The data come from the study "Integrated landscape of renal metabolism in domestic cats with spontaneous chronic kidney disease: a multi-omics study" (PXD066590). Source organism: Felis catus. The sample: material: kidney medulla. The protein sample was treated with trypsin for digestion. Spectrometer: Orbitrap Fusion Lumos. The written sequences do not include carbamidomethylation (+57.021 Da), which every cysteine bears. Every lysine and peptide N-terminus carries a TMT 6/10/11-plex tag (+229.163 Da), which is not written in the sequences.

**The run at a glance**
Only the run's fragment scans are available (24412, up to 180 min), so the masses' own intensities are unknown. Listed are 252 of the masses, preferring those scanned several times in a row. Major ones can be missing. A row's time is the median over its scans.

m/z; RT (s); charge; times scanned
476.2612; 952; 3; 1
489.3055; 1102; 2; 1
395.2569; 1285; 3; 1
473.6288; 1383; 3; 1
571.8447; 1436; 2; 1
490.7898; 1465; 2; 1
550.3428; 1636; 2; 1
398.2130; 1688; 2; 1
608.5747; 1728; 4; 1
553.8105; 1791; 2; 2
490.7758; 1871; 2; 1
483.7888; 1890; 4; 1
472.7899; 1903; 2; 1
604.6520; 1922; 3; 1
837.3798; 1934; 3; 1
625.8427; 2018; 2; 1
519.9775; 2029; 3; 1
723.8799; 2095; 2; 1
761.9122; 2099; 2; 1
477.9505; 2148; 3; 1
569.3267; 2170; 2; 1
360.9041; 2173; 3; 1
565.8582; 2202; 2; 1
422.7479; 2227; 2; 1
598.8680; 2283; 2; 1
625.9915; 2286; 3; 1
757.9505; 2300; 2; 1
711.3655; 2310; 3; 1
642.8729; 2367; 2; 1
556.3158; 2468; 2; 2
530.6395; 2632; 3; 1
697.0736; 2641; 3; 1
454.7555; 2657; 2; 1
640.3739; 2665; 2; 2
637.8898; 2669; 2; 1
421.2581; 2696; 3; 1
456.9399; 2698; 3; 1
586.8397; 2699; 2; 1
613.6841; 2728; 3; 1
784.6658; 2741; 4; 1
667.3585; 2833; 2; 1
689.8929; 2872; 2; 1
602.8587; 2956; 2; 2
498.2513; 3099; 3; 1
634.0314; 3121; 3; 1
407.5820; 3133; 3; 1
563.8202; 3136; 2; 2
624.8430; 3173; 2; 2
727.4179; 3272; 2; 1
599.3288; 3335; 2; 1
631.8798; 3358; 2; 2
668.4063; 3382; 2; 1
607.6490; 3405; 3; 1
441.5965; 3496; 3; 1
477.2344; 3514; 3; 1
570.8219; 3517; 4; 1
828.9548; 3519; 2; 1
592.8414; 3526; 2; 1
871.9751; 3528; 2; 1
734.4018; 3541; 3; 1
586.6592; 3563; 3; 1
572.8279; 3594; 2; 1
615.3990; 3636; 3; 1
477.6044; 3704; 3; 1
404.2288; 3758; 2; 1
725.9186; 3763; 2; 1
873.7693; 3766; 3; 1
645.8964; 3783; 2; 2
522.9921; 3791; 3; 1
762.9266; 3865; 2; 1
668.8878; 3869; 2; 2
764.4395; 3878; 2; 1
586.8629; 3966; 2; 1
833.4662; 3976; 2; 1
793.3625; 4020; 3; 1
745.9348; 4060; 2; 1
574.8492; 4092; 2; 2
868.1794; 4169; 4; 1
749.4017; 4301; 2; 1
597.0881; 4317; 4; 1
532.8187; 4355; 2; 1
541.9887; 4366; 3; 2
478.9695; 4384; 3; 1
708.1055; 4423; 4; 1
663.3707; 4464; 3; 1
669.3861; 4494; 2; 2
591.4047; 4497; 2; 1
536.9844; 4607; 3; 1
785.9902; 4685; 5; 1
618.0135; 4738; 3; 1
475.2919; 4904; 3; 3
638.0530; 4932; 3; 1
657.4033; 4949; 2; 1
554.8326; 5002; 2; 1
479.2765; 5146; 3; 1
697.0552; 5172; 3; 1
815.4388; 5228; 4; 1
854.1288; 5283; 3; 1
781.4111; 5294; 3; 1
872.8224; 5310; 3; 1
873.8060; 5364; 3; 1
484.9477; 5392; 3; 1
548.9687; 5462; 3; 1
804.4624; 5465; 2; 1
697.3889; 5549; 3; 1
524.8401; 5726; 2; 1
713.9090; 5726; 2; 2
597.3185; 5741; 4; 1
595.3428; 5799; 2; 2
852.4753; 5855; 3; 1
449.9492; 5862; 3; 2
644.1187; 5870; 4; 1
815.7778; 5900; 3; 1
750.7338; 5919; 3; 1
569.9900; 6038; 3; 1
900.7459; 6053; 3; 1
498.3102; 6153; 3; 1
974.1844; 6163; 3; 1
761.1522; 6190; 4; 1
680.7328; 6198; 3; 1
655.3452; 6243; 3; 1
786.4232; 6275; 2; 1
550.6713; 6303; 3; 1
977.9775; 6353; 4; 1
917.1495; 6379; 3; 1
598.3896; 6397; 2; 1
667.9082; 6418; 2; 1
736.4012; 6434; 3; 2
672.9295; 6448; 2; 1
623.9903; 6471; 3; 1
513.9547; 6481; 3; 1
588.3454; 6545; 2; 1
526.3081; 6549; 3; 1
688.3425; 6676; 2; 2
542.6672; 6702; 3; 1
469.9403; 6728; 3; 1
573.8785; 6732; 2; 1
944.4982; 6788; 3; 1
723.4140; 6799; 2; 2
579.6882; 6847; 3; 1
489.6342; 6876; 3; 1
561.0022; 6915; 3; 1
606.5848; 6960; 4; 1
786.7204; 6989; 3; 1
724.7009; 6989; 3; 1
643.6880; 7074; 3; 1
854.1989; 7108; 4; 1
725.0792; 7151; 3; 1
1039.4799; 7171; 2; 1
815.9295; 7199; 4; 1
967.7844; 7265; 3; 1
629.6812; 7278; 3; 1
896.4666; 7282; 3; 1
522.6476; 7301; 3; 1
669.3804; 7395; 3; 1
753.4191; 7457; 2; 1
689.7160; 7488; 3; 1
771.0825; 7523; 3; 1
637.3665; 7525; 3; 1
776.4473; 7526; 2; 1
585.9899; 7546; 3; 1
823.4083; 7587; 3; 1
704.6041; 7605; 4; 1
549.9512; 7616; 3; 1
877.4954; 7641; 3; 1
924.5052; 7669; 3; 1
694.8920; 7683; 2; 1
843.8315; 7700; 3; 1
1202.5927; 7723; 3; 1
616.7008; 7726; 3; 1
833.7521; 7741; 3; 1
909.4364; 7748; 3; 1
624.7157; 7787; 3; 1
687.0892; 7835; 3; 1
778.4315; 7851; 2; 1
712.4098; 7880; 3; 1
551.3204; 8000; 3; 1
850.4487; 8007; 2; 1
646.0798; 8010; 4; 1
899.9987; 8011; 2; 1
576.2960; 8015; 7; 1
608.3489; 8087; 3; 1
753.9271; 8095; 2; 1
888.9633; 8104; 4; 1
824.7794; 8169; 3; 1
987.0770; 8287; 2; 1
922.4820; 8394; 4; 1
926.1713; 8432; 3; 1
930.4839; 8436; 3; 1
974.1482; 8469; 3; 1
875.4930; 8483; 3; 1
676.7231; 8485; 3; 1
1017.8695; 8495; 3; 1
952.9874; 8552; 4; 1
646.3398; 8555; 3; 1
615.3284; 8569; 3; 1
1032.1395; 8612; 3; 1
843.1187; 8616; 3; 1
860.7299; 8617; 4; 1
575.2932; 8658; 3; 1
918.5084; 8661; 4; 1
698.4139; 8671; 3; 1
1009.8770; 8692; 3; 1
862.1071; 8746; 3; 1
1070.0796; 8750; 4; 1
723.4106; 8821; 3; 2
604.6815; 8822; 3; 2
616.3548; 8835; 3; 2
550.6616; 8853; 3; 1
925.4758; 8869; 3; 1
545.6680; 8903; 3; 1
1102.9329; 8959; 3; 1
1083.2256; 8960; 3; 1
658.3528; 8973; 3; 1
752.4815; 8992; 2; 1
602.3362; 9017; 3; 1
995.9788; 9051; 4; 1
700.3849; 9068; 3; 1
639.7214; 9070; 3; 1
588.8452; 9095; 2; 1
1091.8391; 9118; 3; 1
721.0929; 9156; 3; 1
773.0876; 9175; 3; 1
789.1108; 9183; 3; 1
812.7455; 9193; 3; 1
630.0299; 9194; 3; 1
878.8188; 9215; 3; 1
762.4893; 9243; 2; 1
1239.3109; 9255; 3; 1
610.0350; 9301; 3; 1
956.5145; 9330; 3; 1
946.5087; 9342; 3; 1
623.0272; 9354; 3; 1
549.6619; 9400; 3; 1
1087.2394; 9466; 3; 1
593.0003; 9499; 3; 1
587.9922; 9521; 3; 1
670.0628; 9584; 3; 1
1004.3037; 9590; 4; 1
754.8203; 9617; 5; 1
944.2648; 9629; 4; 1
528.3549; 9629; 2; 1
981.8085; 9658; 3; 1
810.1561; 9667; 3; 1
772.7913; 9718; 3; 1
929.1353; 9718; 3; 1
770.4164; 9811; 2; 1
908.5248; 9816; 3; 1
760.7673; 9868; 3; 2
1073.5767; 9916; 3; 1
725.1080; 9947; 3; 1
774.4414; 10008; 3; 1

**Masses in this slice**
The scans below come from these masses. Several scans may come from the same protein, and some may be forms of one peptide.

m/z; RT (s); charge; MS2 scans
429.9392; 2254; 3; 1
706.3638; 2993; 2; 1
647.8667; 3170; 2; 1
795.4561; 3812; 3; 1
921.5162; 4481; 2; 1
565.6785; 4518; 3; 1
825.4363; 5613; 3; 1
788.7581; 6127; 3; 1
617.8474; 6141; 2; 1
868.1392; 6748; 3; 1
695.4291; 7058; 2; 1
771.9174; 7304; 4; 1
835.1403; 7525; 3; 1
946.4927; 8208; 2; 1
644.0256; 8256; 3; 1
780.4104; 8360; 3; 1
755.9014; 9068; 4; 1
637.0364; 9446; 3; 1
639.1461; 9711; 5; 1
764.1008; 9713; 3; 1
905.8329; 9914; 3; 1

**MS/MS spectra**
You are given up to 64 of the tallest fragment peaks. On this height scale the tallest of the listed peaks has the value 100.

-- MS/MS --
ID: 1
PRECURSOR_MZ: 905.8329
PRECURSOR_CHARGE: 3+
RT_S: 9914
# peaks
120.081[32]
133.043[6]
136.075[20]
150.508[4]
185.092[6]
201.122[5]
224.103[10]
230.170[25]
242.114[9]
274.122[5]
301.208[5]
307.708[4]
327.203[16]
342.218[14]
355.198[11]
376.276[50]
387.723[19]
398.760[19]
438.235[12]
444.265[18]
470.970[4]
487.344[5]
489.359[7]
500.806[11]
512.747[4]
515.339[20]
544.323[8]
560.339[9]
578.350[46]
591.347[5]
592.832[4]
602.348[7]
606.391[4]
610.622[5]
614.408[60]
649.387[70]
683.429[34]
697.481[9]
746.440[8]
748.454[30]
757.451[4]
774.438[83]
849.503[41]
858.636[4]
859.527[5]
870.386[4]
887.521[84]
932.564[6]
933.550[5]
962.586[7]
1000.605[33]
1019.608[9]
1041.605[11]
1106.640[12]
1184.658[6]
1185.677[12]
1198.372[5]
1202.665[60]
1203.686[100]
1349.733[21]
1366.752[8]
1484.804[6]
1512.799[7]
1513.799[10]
What each peak is: none made
Likeliest peptide: not identified

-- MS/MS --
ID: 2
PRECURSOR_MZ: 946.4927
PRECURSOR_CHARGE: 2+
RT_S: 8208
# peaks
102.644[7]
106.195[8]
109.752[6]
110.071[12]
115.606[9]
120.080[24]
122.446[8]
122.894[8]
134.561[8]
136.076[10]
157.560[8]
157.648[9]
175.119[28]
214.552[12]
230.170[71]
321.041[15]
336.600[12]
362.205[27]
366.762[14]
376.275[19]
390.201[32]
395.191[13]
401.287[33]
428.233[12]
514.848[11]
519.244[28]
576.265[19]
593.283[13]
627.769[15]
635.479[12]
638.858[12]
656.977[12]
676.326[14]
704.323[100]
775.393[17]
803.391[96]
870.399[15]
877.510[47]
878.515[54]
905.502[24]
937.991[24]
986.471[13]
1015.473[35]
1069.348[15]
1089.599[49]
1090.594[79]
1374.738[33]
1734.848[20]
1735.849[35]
What each peak is: 175.119 y1 +R, 401.287 y3 +LL, 877.510 y7, 1089.599 y9 +PD, 390.201 b1 +C, 519.244 b2 +E, 576.265 b3 +G, 704.323 b4 +Q, 803.391 b5 +V, 1015.473 b7 +PD, 362.205 a1, 676.326 a4, 775.393 a5, 120.080 immonium F, 230.170 cleaved tag
Likeliest peptide: CEGQVPDVTFELLR
ID confidence: 0.99
From: Ig-like domain-containing protein (A1BG, A0ABI8APP3)

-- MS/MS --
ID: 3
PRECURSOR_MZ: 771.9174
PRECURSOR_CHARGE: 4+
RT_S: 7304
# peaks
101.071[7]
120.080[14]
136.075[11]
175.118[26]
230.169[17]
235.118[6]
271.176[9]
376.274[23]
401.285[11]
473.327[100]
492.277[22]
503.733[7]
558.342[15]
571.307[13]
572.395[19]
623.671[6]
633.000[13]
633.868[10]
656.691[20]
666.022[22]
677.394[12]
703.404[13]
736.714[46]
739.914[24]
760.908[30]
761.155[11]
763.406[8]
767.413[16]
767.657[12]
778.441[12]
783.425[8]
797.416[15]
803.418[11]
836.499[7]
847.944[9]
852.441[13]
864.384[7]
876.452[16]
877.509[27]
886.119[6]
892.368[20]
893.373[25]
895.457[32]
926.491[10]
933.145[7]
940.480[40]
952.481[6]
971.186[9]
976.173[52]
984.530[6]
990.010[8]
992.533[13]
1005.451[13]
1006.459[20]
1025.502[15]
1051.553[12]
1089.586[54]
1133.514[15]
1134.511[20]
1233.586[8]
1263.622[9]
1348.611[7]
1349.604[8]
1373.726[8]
Against scan 2, the neutral mass is about 1192.67 Da heavier. Recurring here: scan 2's y1, y3, y7 and y9.
What each peak is: 175.118 y1 +R, 401.285 y3 +LL, 677.394 y5 +FE, 778.441 y6 +T, 877.509 y7 +V, 992.533 y8 +D, 1089.586 y9 +P, 1373.726 y12 +GQV, 1051.553 y18++, 558.342 b4, 492.277 b8++, 633.868 b11++ +AVL, 571.307 b14+++ +RCE, 633.000 b16+++ +GQ, 666.022 b17+++ +V, 736.714 b19+++ +PD, 803.418 b21+++ +VT, 852.441 b22+++ +F, 895.457 b23+++ +E, 933.145 b24+++ +L, 271.176 y2-NH3, 703.404 b12-NH3++, 783.425 b13-NH3++, 847.944 b14-NH3++, 876.452 b15-NH3++, 940.480 b16-NH3++, 990.010 b17-NH3++, 767.413 prec-H2O++++, 767.657 prec-NH3++++, 101.071 immonium Q, 120.080 immonium F, 230.169 cleaved tag
Likeliest peptide: GAVTPGRDAVLRCEGQVPDVTFELLR
ID confidence: 0.99
From: Ig-like domain-containing protein (A1BG, A0ABI8APP3)

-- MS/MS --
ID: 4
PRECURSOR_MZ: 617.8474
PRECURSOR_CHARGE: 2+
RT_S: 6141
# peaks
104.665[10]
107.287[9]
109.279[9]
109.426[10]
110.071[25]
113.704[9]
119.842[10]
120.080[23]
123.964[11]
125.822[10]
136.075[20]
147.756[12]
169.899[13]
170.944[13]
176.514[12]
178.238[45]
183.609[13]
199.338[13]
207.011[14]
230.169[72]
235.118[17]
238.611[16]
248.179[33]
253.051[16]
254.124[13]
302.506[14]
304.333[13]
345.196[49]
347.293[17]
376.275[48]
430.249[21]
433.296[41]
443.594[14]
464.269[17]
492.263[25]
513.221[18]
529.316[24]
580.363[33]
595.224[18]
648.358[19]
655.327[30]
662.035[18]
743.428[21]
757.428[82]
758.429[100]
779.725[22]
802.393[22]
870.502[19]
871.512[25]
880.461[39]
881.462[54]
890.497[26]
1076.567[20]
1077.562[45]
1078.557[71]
What each peak is: none made
Likeliest peptide: no confident match

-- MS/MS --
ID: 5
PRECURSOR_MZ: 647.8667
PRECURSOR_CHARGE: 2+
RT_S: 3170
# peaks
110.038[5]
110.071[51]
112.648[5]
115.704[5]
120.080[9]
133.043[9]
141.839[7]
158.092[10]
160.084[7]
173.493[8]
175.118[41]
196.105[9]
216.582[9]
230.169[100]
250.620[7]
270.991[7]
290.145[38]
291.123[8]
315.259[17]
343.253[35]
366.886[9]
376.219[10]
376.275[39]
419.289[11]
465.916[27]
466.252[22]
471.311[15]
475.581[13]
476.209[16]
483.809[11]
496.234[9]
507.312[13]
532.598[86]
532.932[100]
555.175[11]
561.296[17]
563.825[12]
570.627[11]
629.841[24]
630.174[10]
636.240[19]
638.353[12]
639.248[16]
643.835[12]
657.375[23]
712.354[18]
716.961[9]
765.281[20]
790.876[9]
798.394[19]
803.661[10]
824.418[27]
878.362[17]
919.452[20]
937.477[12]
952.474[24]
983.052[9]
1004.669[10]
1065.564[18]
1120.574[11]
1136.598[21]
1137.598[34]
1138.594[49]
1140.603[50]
What each peak is: 376.275 y1 +K, 507.312 y2 +M, 638.353 y3 +M, 824.418 y5 +GE, 952.474 y6 +Q, 343.253 b1 +L, 471.311 b2 +Q, 657.375 b4 +GE, 919.452 b6 +MM, 315.259 a1, 230.169 cleaved tag
Likeliest peptide: LQGEMMK
ID confidence: 0.98
From: Vesicle-associated membrane protein-associated protein A (VAPA, A0ABI7WAU4)

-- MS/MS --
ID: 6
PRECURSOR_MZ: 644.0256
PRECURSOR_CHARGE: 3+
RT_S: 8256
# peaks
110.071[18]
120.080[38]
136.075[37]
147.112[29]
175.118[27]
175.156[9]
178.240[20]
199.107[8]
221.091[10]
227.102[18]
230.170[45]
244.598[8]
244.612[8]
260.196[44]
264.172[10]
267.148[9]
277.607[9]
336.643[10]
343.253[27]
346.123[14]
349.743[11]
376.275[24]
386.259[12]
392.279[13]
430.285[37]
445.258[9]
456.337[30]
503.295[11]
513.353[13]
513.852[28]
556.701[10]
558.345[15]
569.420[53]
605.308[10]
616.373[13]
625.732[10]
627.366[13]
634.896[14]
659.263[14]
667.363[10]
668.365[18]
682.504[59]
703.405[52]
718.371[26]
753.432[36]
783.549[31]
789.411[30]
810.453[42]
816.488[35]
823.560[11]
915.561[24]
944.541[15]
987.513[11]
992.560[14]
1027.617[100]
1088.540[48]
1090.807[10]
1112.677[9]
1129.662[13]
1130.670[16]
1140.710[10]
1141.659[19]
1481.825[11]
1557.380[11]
What each peak is: 175.118 y1 +R, 503.295 y4 +INT, 616.373 y5 +L, 703.405 y6 +S, 816.488 y7 +I, 915.561 y8 +V, 1141.659 y10 +PE, 445.258 b2 +NT, 558.345 b3 +L, 718.371 b4 +C, 789.411 b5 +A, 230.170 cleaved tag
Likeliest peptide: NTLCAPEVISLINTR
ID confidence: 0.99
From: UBX domain-containing protein (FAF2, A0ABI7ZLQ4)

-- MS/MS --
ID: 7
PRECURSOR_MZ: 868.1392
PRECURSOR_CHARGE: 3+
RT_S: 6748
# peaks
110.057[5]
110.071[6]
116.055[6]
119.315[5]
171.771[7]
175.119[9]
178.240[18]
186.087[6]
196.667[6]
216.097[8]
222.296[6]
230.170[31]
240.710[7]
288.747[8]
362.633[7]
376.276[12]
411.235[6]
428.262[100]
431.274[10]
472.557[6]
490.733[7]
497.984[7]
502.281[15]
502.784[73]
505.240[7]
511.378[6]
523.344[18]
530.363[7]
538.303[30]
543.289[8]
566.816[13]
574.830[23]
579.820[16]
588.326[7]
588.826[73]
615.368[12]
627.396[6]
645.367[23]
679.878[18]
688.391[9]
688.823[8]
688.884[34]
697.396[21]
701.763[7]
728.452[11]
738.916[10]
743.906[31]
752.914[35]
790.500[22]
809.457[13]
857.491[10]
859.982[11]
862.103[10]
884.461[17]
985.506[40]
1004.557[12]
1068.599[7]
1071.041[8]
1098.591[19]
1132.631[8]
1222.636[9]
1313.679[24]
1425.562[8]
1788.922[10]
What each peak is: 175.119 y1 +R, 428.262 y4 +PVG, 543.289 y5 +D, 884.461 y8 +NNI, 985.506 y9 +T, 1098.591 y10 +I, 1313.679 y12 +SQ, 1004.557 b5, 502.784 b5++, 538.303 b6++ +A, 588.826 b7++ +T, 645.367 b8++ +L, 688.884 b9++ +S, 752.914 b10++ +Q, 809.457 b11++ +I, 859.982 b12++ +T, 411.235 y4-NH3, 579.820 b7-H2O++, 679.878 b9-H2O++, 743.906 b10-H2O++, 790.500 a3, 216.097 int SQ, 230.170 cleaved tag
Likeliest peptide: KACADATLSQITNNIDPVGR
ID confidence: 0.99
From: G protein subunit beta 1 (GNB1, A0ABI8AFL9)

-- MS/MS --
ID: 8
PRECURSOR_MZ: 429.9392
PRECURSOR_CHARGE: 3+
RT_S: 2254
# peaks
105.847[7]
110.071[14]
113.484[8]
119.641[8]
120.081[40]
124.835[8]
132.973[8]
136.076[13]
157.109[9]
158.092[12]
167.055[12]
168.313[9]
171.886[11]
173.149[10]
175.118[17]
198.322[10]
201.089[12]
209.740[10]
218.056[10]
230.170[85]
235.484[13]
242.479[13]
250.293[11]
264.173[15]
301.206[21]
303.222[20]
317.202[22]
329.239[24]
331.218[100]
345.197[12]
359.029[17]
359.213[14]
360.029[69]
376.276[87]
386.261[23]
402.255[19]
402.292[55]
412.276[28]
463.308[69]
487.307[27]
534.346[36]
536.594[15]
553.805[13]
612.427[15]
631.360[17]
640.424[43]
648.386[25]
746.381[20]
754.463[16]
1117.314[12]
What each peak is: 376.276 y1 +K, 463.308 y2 +S, 534.346 y3 +A, 648.386 y4 +N, 331.218 b1 +T, 640.424 b4 +VPL, 754.463 b5 +N, 631.360 y4-NH3, 412.276 b2-H2O, 303.222 a1, 402.292 a2, 612.427 a4, 230.170 cleaved tag
Likeliest peptide: TVPLNASK
ID confidence: 0.98
From: Vesicle-associated membrane protein-associated protein A (VAPA, A0ABI7WAU4)

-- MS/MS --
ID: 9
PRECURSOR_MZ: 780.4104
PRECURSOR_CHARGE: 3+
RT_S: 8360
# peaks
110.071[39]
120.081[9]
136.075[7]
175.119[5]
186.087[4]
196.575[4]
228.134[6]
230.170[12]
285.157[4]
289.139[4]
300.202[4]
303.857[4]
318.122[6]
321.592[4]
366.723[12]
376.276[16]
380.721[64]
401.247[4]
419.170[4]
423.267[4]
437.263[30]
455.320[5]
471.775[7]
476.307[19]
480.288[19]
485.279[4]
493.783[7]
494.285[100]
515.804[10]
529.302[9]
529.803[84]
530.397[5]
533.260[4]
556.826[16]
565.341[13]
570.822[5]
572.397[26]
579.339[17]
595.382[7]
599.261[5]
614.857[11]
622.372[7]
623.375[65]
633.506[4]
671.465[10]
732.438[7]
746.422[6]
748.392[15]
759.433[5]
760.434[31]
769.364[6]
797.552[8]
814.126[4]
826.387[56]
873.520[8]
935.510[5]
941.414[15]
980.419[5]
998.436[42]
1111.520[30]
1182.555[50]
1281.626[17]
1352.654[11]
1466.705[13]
What each peak is: 175.119 y1 +R, 599.261 y4 +YTC, 769.364 y6 +GL, 826.387 y7 +G, 941.414 y8 +D, 998.436 y9 +G, 1111.520 y10 +L, 1182.555 y11 +A, 1281.626 y12 +V, 1352.654 y13 +A, 1466.705 y14 +N, 476.307 b2 +VF, 623.375 b3 +F, 760.434 b4 +H, 380.721 b4++, 873.520 b5 +L, 437.263 b5++, 494.285 b6++ +N, 529.803 b7++ +A, 579.339 b8++ +V, 614.857 b9++ +A, 318.122 y2-NH3, 419.170 y3-NH3, 980.419 y9-H2O, 485.279 b6-H2O++, 570.822 b8-NH3++, 595.382 a3, 732.438 a4, 186.087 int NA, 228.134 int LN, 285.157 int NAV, 110.071 immonium H, 120.081 immonium F, 136.075 immonium Y, 230.170 cleaved tag
Likeliest peptide: VFFHLNAVALGDGGLYTCR
ID confidence: 0.99
From: Ig-like domain-containing protein (A1BG, A0ABI8APP3)

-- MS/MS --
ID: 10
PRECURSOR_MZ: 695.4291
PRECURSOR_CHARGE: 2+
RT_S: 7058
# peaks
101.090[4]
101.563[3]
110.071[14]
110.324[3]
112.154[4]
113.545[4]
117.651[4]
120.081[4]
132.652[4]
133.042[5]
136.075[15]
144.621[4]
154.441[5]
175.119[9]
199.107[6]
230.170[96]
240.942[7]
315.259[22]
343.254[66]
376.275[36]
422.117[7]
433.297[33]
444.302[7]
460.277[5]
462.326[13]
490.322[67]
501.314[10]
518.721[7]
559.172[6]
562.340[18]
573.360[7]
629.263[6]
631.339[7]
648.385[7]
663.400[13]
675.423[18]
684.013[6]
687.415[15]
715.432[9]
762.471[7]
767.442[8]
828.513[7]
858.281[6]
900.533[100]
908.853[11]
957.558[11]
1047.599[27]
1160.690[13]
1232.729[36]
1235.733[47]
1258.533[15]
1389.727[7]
What each peak is: 376.275 y1 +K, 433.297 y2 +G, 562.340 y3 +E, 675.423 y4 +L, 900.533 y6 +PQ, 1047.599 y7 +F, 343.254 b1 +L, 490.322 b2 +F, 715.432 b4 +PQ, 828.513 b5 +L, 957.558 b6 +E, 315.259 a1, 462.326 a2, 120.081 immonium F, 230.170 cleaved tag
Likeliest peptide: LFPQLEGK
ID confidence: 0.99
From: All-trans-retinol 13,14-reductase (RETSAT, A0ABI7W0M5)

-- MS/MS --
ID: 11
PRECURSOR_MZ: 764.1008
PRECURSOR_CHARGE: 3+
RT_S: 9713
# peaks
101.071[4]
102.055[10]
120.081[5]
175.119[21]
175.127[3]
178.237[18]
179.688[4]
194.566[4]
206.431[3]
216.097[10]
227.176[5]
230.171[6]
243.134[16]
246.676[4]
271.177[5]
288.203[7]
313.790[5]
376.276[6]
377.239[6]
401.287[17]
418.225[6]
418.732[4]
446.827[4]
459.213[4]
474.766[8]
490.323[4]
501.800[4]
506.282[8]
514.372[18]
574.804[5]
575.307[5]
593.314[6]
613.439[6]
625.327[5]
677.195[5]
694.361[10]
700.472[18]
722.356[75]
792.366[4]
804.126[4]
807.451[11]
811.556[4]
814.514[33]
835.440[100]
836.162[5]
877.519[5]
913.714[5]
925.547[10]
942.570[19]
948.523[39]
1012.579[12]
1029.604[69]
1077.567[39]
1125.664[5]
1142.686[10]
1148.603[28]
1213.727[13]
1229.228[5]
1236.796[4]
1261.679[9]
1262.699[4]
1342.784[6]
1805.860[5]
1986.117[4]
What each peak is: 175.119 y1 +R, 288.203 y2 +I, 401.287 y3 +I, 514.372 y4 +I, 613.439 y5 +V, 700.472 y6 +S, 814.514 y7 +N, 942.570 y8 +Q, 1029.604 y9 +S, 1142.686 y10 +I, 1213.727 y11 +A, 377.239 b1 +F, 506.282 b2 +E, 593.314 b3 +S, 722.356 b4 +E, 835.440 b5 +I, 948.523 b6 +L, 1077.567 b7 +E, 1148.603 b8 +A, 1261.679 b9 +I, 271.177 y2-NH3, 925.547 y8-NH3, 1012.579 y9-NH3, 1125.664 y10-NH3, 575.307 b3-H2O, 694.361 a4, 216.097 int SQ, 227.176 int IL, 243.134 int EI, 101.071 immonium Q, 102.055 immonium E, 120.081 immonium F, 230.171 cleaved tag
Likeliest peptide: FESEILEAISQNSVIIIR
ID confidence: 0.99
From: RNA helicase (DHX9, A0ABI7WE28)

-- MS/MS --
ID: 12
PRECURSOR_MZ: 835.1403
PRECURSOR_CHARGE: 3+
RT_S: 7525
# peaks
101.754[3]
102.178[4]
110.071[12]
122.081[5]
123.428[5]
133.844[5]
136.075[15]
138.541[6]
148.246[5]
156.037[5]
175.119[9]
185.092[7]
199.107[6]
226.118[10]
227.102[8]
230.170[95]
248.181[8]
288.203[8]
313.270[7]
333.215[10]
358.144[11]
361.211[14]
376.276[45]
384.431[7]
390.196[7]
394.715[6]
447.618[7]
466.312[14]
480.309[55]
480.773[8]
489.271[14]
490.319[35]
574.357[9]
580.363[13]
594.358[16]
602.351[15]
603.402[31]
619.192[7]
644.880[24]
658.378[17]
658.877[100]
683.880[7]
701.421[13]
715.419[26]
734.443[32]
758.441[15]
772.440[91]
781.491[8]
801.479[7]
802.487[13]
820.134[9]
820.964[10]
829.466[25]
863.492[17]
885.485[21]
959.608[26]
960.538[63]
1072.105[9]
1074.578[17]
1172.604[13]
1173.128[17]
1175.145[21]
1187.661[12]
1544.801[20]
What each peak is: 376.276 y1 +K, 490.319 y2 +N, 603.402 y3 +L, 734.443 y4 +M, 863.492 y5 +E, 960.538 y6 +P, 480.773 y6++, 1074.578 y7 +N, 1187.661 y8 +I, 1544.801 y11 +PME, 1072.105 y14++ +QLK, 361.211 b1 +M, 489.271 b2 +Q, 602.351 b3 +L, 959.608 b4 +K, 480.309 b4++, 594.358 b6++ +PM, 658.877 b7++ +E, 715.419 b8++ +I, 772.440 b9++ +N, 820.964 b10++ +P, 885.485 b11++ +E, 333.215 a1, 574.357 a3, 829.466 prec-NH3+++, 199.107 int PE-CO, 227.102 int PE, 358.144 int PME, 230.170 cleaved tag
Likeliest peptide: MQLKPMEINPEMLNK
ID confidence: 0.99
From: Ubiquitin carboxyl-terminal hydrolase (UCHL1, A0ABI7ZPN9)

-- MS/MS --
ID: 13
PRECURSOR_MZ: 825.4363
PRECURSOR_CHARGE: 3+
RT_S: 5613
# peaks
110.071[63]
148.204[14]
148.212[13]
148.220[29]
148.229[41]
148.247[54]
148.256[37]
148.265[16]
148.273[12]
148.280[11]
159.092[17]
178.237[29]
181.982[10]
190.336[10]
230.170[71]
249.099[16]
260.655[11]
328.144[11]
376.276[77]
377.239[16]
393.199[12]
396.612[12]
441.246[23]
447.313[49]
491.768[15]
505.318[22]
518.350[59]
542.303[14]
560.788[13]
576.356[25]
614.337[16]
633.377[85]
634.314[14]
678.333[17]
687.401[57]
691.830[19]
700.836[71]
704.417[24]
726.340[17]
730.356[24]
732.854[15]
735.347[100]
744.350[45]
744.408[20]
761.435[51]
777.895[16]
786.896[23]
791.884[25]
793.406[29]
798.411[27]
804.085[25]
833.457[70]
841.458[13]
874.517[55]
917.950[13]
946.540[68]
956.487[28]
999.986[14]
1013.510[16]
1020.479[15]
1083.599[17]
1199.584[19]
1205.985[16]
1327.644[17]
What each peak is: 376.276 y1 +K, 447.313 y2 +A, 518.350 y3 +A, 633.377 y4 +D, 761.435 y5 +Q, 874.517 y6 +L, 377.239 b1 +F, 687.401 b4 +PVN, 441.246 b6++ +HG, 491.768 b7++ +T, 700.836 b11++, 744.350 b12++ +S, 744.408 y5-NH3, 634.314 b10-H2O++, 691.830 b11-H2O++, 735.347 b12-H2O++, 791.884 b13-H2O++, 110.071 immonium H, 230.170 cleaved tag
Likeliest peptide: FPVNHGTSSEDSLLQDAAK
ID confidence: 0.99
From: Ubiquitin carboxyl-terminal hydrolase (UCHL1, A0ABI7ZPN9)

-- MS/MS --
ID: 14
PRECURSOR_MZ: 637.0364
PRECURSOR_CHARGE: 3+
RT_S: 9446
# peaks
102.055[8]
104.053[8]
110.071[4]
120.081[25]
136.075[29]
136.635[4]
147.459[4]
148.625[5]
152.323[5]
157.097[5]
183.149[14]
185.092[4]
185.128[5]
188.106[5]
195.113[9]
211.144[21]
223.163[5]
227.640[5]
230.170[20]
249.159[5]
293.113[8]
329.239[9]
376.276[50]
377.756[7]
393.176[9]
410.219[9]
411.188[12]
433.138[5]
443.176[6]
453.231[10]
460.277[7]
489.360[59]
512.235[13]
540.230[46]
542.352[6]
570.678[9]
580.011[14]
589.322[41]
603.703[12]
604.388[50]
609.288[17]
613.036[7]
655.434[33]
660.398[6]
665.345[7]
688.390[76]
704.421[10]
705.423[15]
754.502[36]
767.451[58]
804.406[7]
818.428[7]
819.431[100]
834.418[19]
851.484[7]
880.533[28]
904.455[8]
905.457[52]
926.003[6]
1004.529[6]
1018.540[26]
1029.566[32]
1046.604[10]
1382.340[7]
What each peak is: 376.276 y1 +K, 489.360 y2 +L, 604.388 y3 +D, 767.451 y4 +Y, 880.533 y5 +L, 329.239 b1 +V, 460.277 b2 +M, 589.322 b3 +E, 688.390 b4 +V, 819.431 b5 +M, 1029.566 b7 +PL, 660.398 a4, 183.149 int PL-CO, 211.144 int PL, 102.055 immonium E, 104.053 immonium M, 136.075 immonium Y, 230.170 cleaved tag
Likeliest peptide: VMEVMPLLYDLK
ID confidence: 0.99
From: Rhodanese domain-containing protein (PDPR, A0ABI7W0Z3)

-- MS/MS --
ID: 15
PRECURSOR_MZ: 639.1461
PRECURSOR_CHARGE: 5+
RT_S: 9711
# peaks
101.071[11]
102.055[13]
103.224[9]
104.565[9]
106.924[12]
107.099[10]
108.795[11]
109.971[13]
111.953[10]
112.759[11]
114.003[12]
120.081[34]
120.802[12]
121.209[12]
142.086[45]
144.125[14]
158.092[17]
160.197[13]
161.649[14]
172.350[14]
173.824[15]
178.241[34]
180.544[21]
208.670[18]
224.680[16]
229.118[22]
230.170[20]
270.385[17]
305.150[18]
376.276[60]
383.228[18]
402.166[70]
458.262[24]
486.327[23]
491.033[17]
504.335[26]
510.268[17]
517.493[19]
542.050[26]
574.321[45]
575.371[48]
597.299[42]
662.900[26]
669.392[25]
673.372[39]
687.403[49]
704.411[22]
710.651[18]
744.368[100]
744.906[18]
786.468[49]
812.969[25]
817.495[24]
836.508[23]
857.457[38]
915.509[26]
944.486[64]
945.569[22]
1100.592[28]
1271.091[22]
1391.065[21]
What each peak is: 376.276 y1 +K, 504.335 y2 +Q, 575.371 y3 +A, 704.411 y4 +E, 817.495 y5 +L, 945.569 y7 +GA, 574.321 b3 +AWS, 687.403 b4 +I, 786.468 b5 +V, 915.509 b6 +E, 1100.592 b8 +AN, 486.327 y2-H2O, 669.392 b4-H2O, 101.071 immonium Q, 102.055 immonium E, 120.081 immonium F, 230.170 cleaved tag
Likeliest peptide: AWSIVEANVACLELGFQQGALEAQK as its M+1 isotope
ID confidence: 0.90
From: Acrosin (CFI, A0ABI7ZBP8)

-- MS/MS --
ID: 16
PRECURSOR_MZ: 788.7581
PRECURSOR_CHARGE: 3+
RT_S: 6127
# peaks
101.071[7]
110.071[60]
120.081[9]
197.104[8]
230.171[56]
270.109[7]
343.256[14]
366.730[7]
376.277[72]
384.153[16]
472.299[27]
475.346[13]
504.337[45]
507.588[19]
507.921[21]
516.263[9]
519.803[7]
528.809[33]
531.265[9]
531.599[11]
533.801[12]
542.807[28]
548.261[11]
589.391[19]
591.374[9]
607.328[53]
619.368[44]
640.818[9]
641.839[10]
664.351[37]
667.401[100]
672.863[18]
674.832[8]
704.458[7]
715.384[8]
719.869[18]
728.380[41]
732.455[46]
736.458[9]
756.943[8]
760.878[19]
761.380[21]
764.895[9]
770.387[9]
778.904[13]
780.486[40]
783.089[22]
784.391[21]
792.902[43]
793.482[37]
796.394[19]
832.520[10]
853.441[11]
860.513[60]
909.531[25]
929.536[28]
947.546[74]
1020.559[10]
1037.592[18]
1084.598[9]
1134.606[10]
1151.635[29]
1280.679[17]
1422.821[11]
What each peak is: 376.277 y1 +K, 504.337 y2 +Q, 667.401 y3 +Y, 780.486 y4 +I, 909.531 y5 +E, 1037.592 y6 +Q, 1151.635 y7 +N, 1280.679 y8 +E, 343.256 b1 +I, 472.299 b2 +E, 619.368 b3 +F, 732.455 b4 +L, 860.513 b5 +Q, 947.546 b6 +S, 1084.598 b7 +H, 542.807 b7++, 607.328 b8++ +E, 664.351 b9++ +N, 728.380 b10++ +Q, 792.902 b11++ +E, 1020.559 y6-NH3, 1134.606 y7-NH3, 929.536 b6-H2O, 533.801 b7-H2O++, 719.869 b10-NH3++, 784.391 b11-NH3++, 591.374 a3, 704.458 a4, 832.520 a5, 783.089 prec-NH3+++, 101.071 immonium Q, 110.071 immonium H, 120.081 immonium F, 230.171 cleaved tag
Likeliest peptide: IEFLQSHENQEIYQK
ID confidence: 0.99
From: Importin subunit alpha (KPNA5, A0ABI7XM86)

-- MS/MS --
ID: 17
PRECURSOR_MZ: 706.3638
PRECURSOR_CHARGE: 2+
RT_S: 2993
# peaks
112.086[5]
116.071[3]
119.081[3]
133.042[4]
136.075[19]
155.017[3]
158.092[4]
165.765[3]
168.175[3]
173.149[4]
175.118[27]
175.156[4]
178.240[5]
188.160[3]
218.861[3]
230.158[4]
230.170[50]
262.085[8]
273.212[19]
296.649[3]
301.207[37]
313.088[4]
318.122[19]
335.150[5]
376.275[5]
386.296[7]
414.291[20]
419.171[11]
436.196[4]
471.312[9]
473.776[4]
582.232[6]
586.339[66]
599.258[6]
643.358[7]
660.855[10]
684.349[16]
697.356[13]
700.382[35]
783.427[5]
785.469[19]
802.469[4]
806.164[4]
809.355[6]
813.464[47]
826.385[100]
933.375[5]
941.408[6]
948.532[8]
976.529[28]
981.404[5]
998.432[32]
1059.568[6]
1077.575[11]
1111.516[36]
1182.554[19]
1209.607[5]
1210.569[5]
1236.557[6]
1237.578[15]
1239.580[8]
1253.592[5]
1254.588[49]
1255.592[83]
Relative to scan 9, the neutral mass is about 927.50 Da lighter. Shared peaks include scan 9's y1, y4, y7, y8, y9 and y10.
What each peak is: 175.118 y1 +R, 335.150 y2 +C, 436.196 y3 +T, 599.258 y4 +Y, 826.385 y7 +GGL, 941.408 y8 +D, 998.432 y9 +G, 1111.516 y10 +L, 301.207 b1 +A, 414.291 b2 +L, 471.312 b3 +G, 586.339 b4 +D, 643.358 b5 +G, 700.382 b6 +G, 813.464 b7 +L, 976.529 b8 +Y, 1077.575 b9 +T, 158.092 y1-NH3, 318.122 y2-NH3, 419.171 y3-NH3, 582.232 y4-NH3, 809.355 y7-NH3, 981.404 y9-NH3, 1059.568 b9-H2O, 273.212 a1, 386.296 a2, 785.469 a7, 948.532 a8, 697.356 prec-H2O++, 262.085 int TC, 112.086 immonium R-NH3, 133.042 immonium C(cam), 136.075 immonium Y, 230.170 cleaved tag
Likeliest peptide: ALGDGGLYTCR
ID confidence: 0.99
From: Ig-like domain-containing protein (A1BG, A0ABI8APP3)

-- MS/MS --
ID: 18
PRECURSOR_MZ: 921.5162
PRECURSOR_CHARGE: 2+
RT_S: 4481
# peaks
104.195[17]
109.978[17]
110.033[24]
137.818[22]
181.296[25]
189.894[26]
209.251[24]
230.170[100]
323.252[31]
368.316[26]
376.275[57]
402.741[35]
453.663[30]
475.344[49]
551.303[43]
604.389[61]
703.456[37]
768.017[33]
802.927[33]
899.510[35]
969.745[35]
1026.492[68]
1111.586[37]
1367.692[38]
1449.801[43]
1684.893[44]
What each peak is: 376.275 y1 +K, 475.344 y2 +V, 604.389 y3 +E, 703.456 y4 +V, 1449.801 y12, 551.303 b3 +YGT, 1026.492 b8, 1367.692 b11 +IVE, 230.170 cleaved tag
Likeliest peptide: YGTTTSEGIVEVK
ID confidence: 0.99
From: Acrosin (CFI, A0ABI7ZBP8)

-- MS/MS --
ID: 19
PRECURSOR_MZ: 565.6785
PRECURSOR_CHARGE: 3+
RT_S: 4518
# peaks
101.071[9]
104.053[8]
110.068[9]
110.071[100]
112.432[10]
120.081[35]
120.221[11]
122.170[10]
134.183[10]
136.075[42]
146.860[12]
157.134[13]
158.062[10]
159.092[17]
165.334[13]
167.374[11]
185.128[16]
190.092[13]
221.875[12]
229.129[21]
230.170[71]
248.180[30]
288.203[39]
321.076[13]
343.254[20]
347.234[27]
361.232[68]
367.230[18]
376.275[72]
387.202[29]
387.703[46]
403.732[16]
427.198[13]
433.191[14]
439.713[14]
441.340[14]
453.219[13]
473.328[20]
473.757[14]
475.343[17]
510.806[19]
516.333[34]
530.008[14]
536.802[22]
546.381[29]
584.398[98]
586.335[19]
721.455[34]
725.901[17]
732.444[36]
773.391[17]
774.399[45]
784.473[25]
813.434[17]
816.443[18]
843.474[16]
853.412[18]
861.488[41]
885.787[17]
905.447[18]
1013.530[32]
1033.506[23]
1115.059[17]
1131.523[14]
What each peak is: 376.275 y1 +K, 546.381 y3 +GL, 732.444 y5 +GE, 861.488 y6 +E, 343.254 b1 +I, 584.398 b3 +IQ, 721.455 b4 +H, 361.232 b4++, 510.806 b7++ +LEG, 843.474 y6-H2O, 101.071 immonium Q, 110.071 immonium H, 230.170 cleaved tag
Likeliest peptide: IIQHLEGEGLK
ID confidence: 0.99
From: Mitochondrial GTPase 1 (MTG1, A0ABI7XAD4)

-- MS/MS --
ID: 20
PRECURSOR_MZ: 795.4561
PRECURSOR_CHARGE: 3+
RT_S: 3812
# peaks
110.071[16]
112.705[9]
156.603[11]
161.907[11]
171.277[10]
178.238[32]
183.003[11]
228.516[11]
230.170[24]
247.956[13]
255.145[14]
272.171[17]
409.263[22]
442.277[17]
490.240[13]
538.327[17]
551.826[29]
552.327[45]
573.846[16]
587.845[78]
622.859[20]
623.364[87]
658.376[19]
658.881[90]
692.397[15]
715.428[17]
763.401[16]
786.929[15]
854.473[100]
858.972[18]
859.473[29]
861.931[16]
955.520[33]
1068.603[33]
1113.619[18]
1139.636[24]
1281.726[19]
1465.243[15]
What each peak is: 272.171 y2 +PR, 442.277 y4 +AV, 854.473 y8, 955.520 y9 +T, 1068.603 y10 +L, 1139.636 y11 +A, 1281.726 y13 +AA, 409.263 b3++ +KTE, 552.327 b6++ +ASQ, 587.845 b7++ +A, 623.364 b8++ +A, 658.881 b9++ +A, 715.428 b10++ +L, 255.145 y2-NH3, 230.170 cleaved tag
Likeliest peptide: KTEASQAAALTPVSEAVPR
ID confidence: 0.99
From: Calpastatin (CAST, A0ABI7WUM1)

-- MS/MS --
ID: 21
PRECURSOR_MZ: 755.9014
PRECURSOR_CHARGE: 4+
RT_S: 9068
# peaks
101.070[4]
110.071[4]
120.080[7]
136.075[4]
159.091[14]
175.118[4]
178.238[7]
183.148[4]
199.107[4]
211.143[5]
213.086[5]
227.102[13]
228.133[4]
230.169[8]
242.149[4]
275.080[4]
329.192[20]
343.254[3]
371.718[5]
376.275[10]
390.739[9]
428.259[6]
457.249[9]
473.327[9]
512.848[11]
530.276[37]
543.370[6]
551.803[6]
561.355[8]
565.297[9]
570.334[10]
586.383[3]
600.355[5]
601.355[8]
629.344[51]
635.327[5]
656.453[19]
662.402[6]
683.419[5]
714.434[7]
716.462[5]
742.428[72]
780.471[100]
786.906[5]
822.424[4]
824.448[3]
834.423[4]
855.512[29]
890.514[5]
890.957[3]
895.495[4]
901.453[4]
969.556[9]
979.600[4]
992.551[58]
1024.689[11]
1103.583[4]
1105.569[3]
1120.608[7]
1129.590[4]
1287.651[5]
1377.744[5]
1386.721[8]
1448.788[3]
What each peak is: 175.118 y1 +R, 329.192 y3 +PG, 457.249 y4 +Q, 570.334 y5 +L, 683.419 y6 +L, 780.471 y7 +P, 390.739 y7++, 895.495 y8 +D, 992.551 y9 +P, 1120.608 y10 +Q, 1377.744 y13 +GSL, 1448.788 y14 +A, 530.276 b4, 629.344 b5 +V, 742.428 b6 +I, 855.512 b7 +I, 969.556 b8 +N, 1129.590 b9 +C, 1287.651 b11 +TG, 1386.721 b12 +V, 1103.583 y10-NH3, 551.803 y10-H2O++, 714.434 a6, 183.148 int PL-CO, 211.143 int PL, 213.086 int PD, 228.133 int IN, 242.149 int LQ, 275.080 int NC, 101.070 immonium Q, 159.091 immonium W, 230.169 cleaved tag
Likeliest peptide: GGADVIINCTGVWAGSLQPDPLLQPGR
ID confidence: 0.99
From: D-amino-acid oxidase (DAO, A0ABI8ACL7)
Probable co-eluting peptide: LTVLPPELGNLDLTGQK, 3+, precursor 756.12. Ions: 376.275 y1, 543.370 b3, 561.355 y3, 656.453 b4, 662.402 y4, 890.514 y6, 979.600 b7

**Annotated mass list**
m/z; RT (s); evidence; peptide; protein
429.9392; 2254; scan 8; TVPLNASK; VAPA
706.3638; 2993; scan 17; ALGDGGLYTCR; A1BG
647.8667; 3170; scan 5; LQGEMMK; VAPA
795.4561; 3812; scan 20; KTEASQAAALTPVSEAVPR; CAST
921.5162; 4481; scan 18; YGTTTSEGIVEVK; CFI
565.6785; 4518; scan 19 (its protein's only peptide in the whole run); IIQHLEGEGLK; MTG1 (rests on one peptide)
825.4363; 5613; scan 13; FPVNHGTSSEDSLLQDAAK; UCHL1
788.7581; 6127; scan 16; IEFLQSHENQEIYQK; KPNA5
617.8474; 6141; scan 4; unknown; -
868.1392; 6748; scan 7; KACADATLSQITNNIDPVGR; GNB1
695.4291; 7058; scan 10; LFPQLEGK; RETSAT
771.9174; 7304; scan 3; GAVTPGRDAVLRCEGQVPDVTFELLR; A1BG
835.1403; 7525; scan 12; MQLKPMEINPEMLNK; UCHL1
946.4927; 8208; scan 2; CEGQVPDVTFELLR; A1BG
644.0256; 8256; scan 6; NTLCAPEVISLINTR; FAF2
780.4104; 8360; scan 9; VFFHLNAVALGDGGLYTCR; A1BG
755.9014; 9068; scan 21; GGADVIINCTGVWAGSLQPDPLLQPGR; DAO
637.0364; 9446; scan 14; VMEVMPLLYDLK; PDPR
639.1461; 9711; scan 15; AWSIVEANVACLELGFQQGALEAQK as its M+1 isotope; CFI
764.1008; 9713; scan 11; FESEILEAISQNSVIIIR; DHX9
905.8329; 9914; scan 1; unknown; -

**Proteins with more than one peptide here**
- Scans 2, 3, 9 and 17: 4 peptides of Ig-like domain-containing protein (A1BG, A0ABI8APP3). These scans cover residues 266-284 and 419-444 of its 503 residues.
- Scans 5 and 8: 2 peptides of Vesicle-associated membrane protein-associated protein A (VAPA, A0ABI7WAU4). These scans cover residues 147-154 and 182-188 of its 249 residues.
- Scans 12 and 13: 2 peptides of Ubiquitin carboxyl-terminal hydrolase (UCHL1, A0ABI7ZPN9). These scans cover residues 125-139 and 305-323 of its 347 residues.
- Scans 15 and 18: 2 peptides of Acrosin (CFI, A0ABI7ZBP8). These scans cover residues 135-147 and 161-185 of its 663 residues.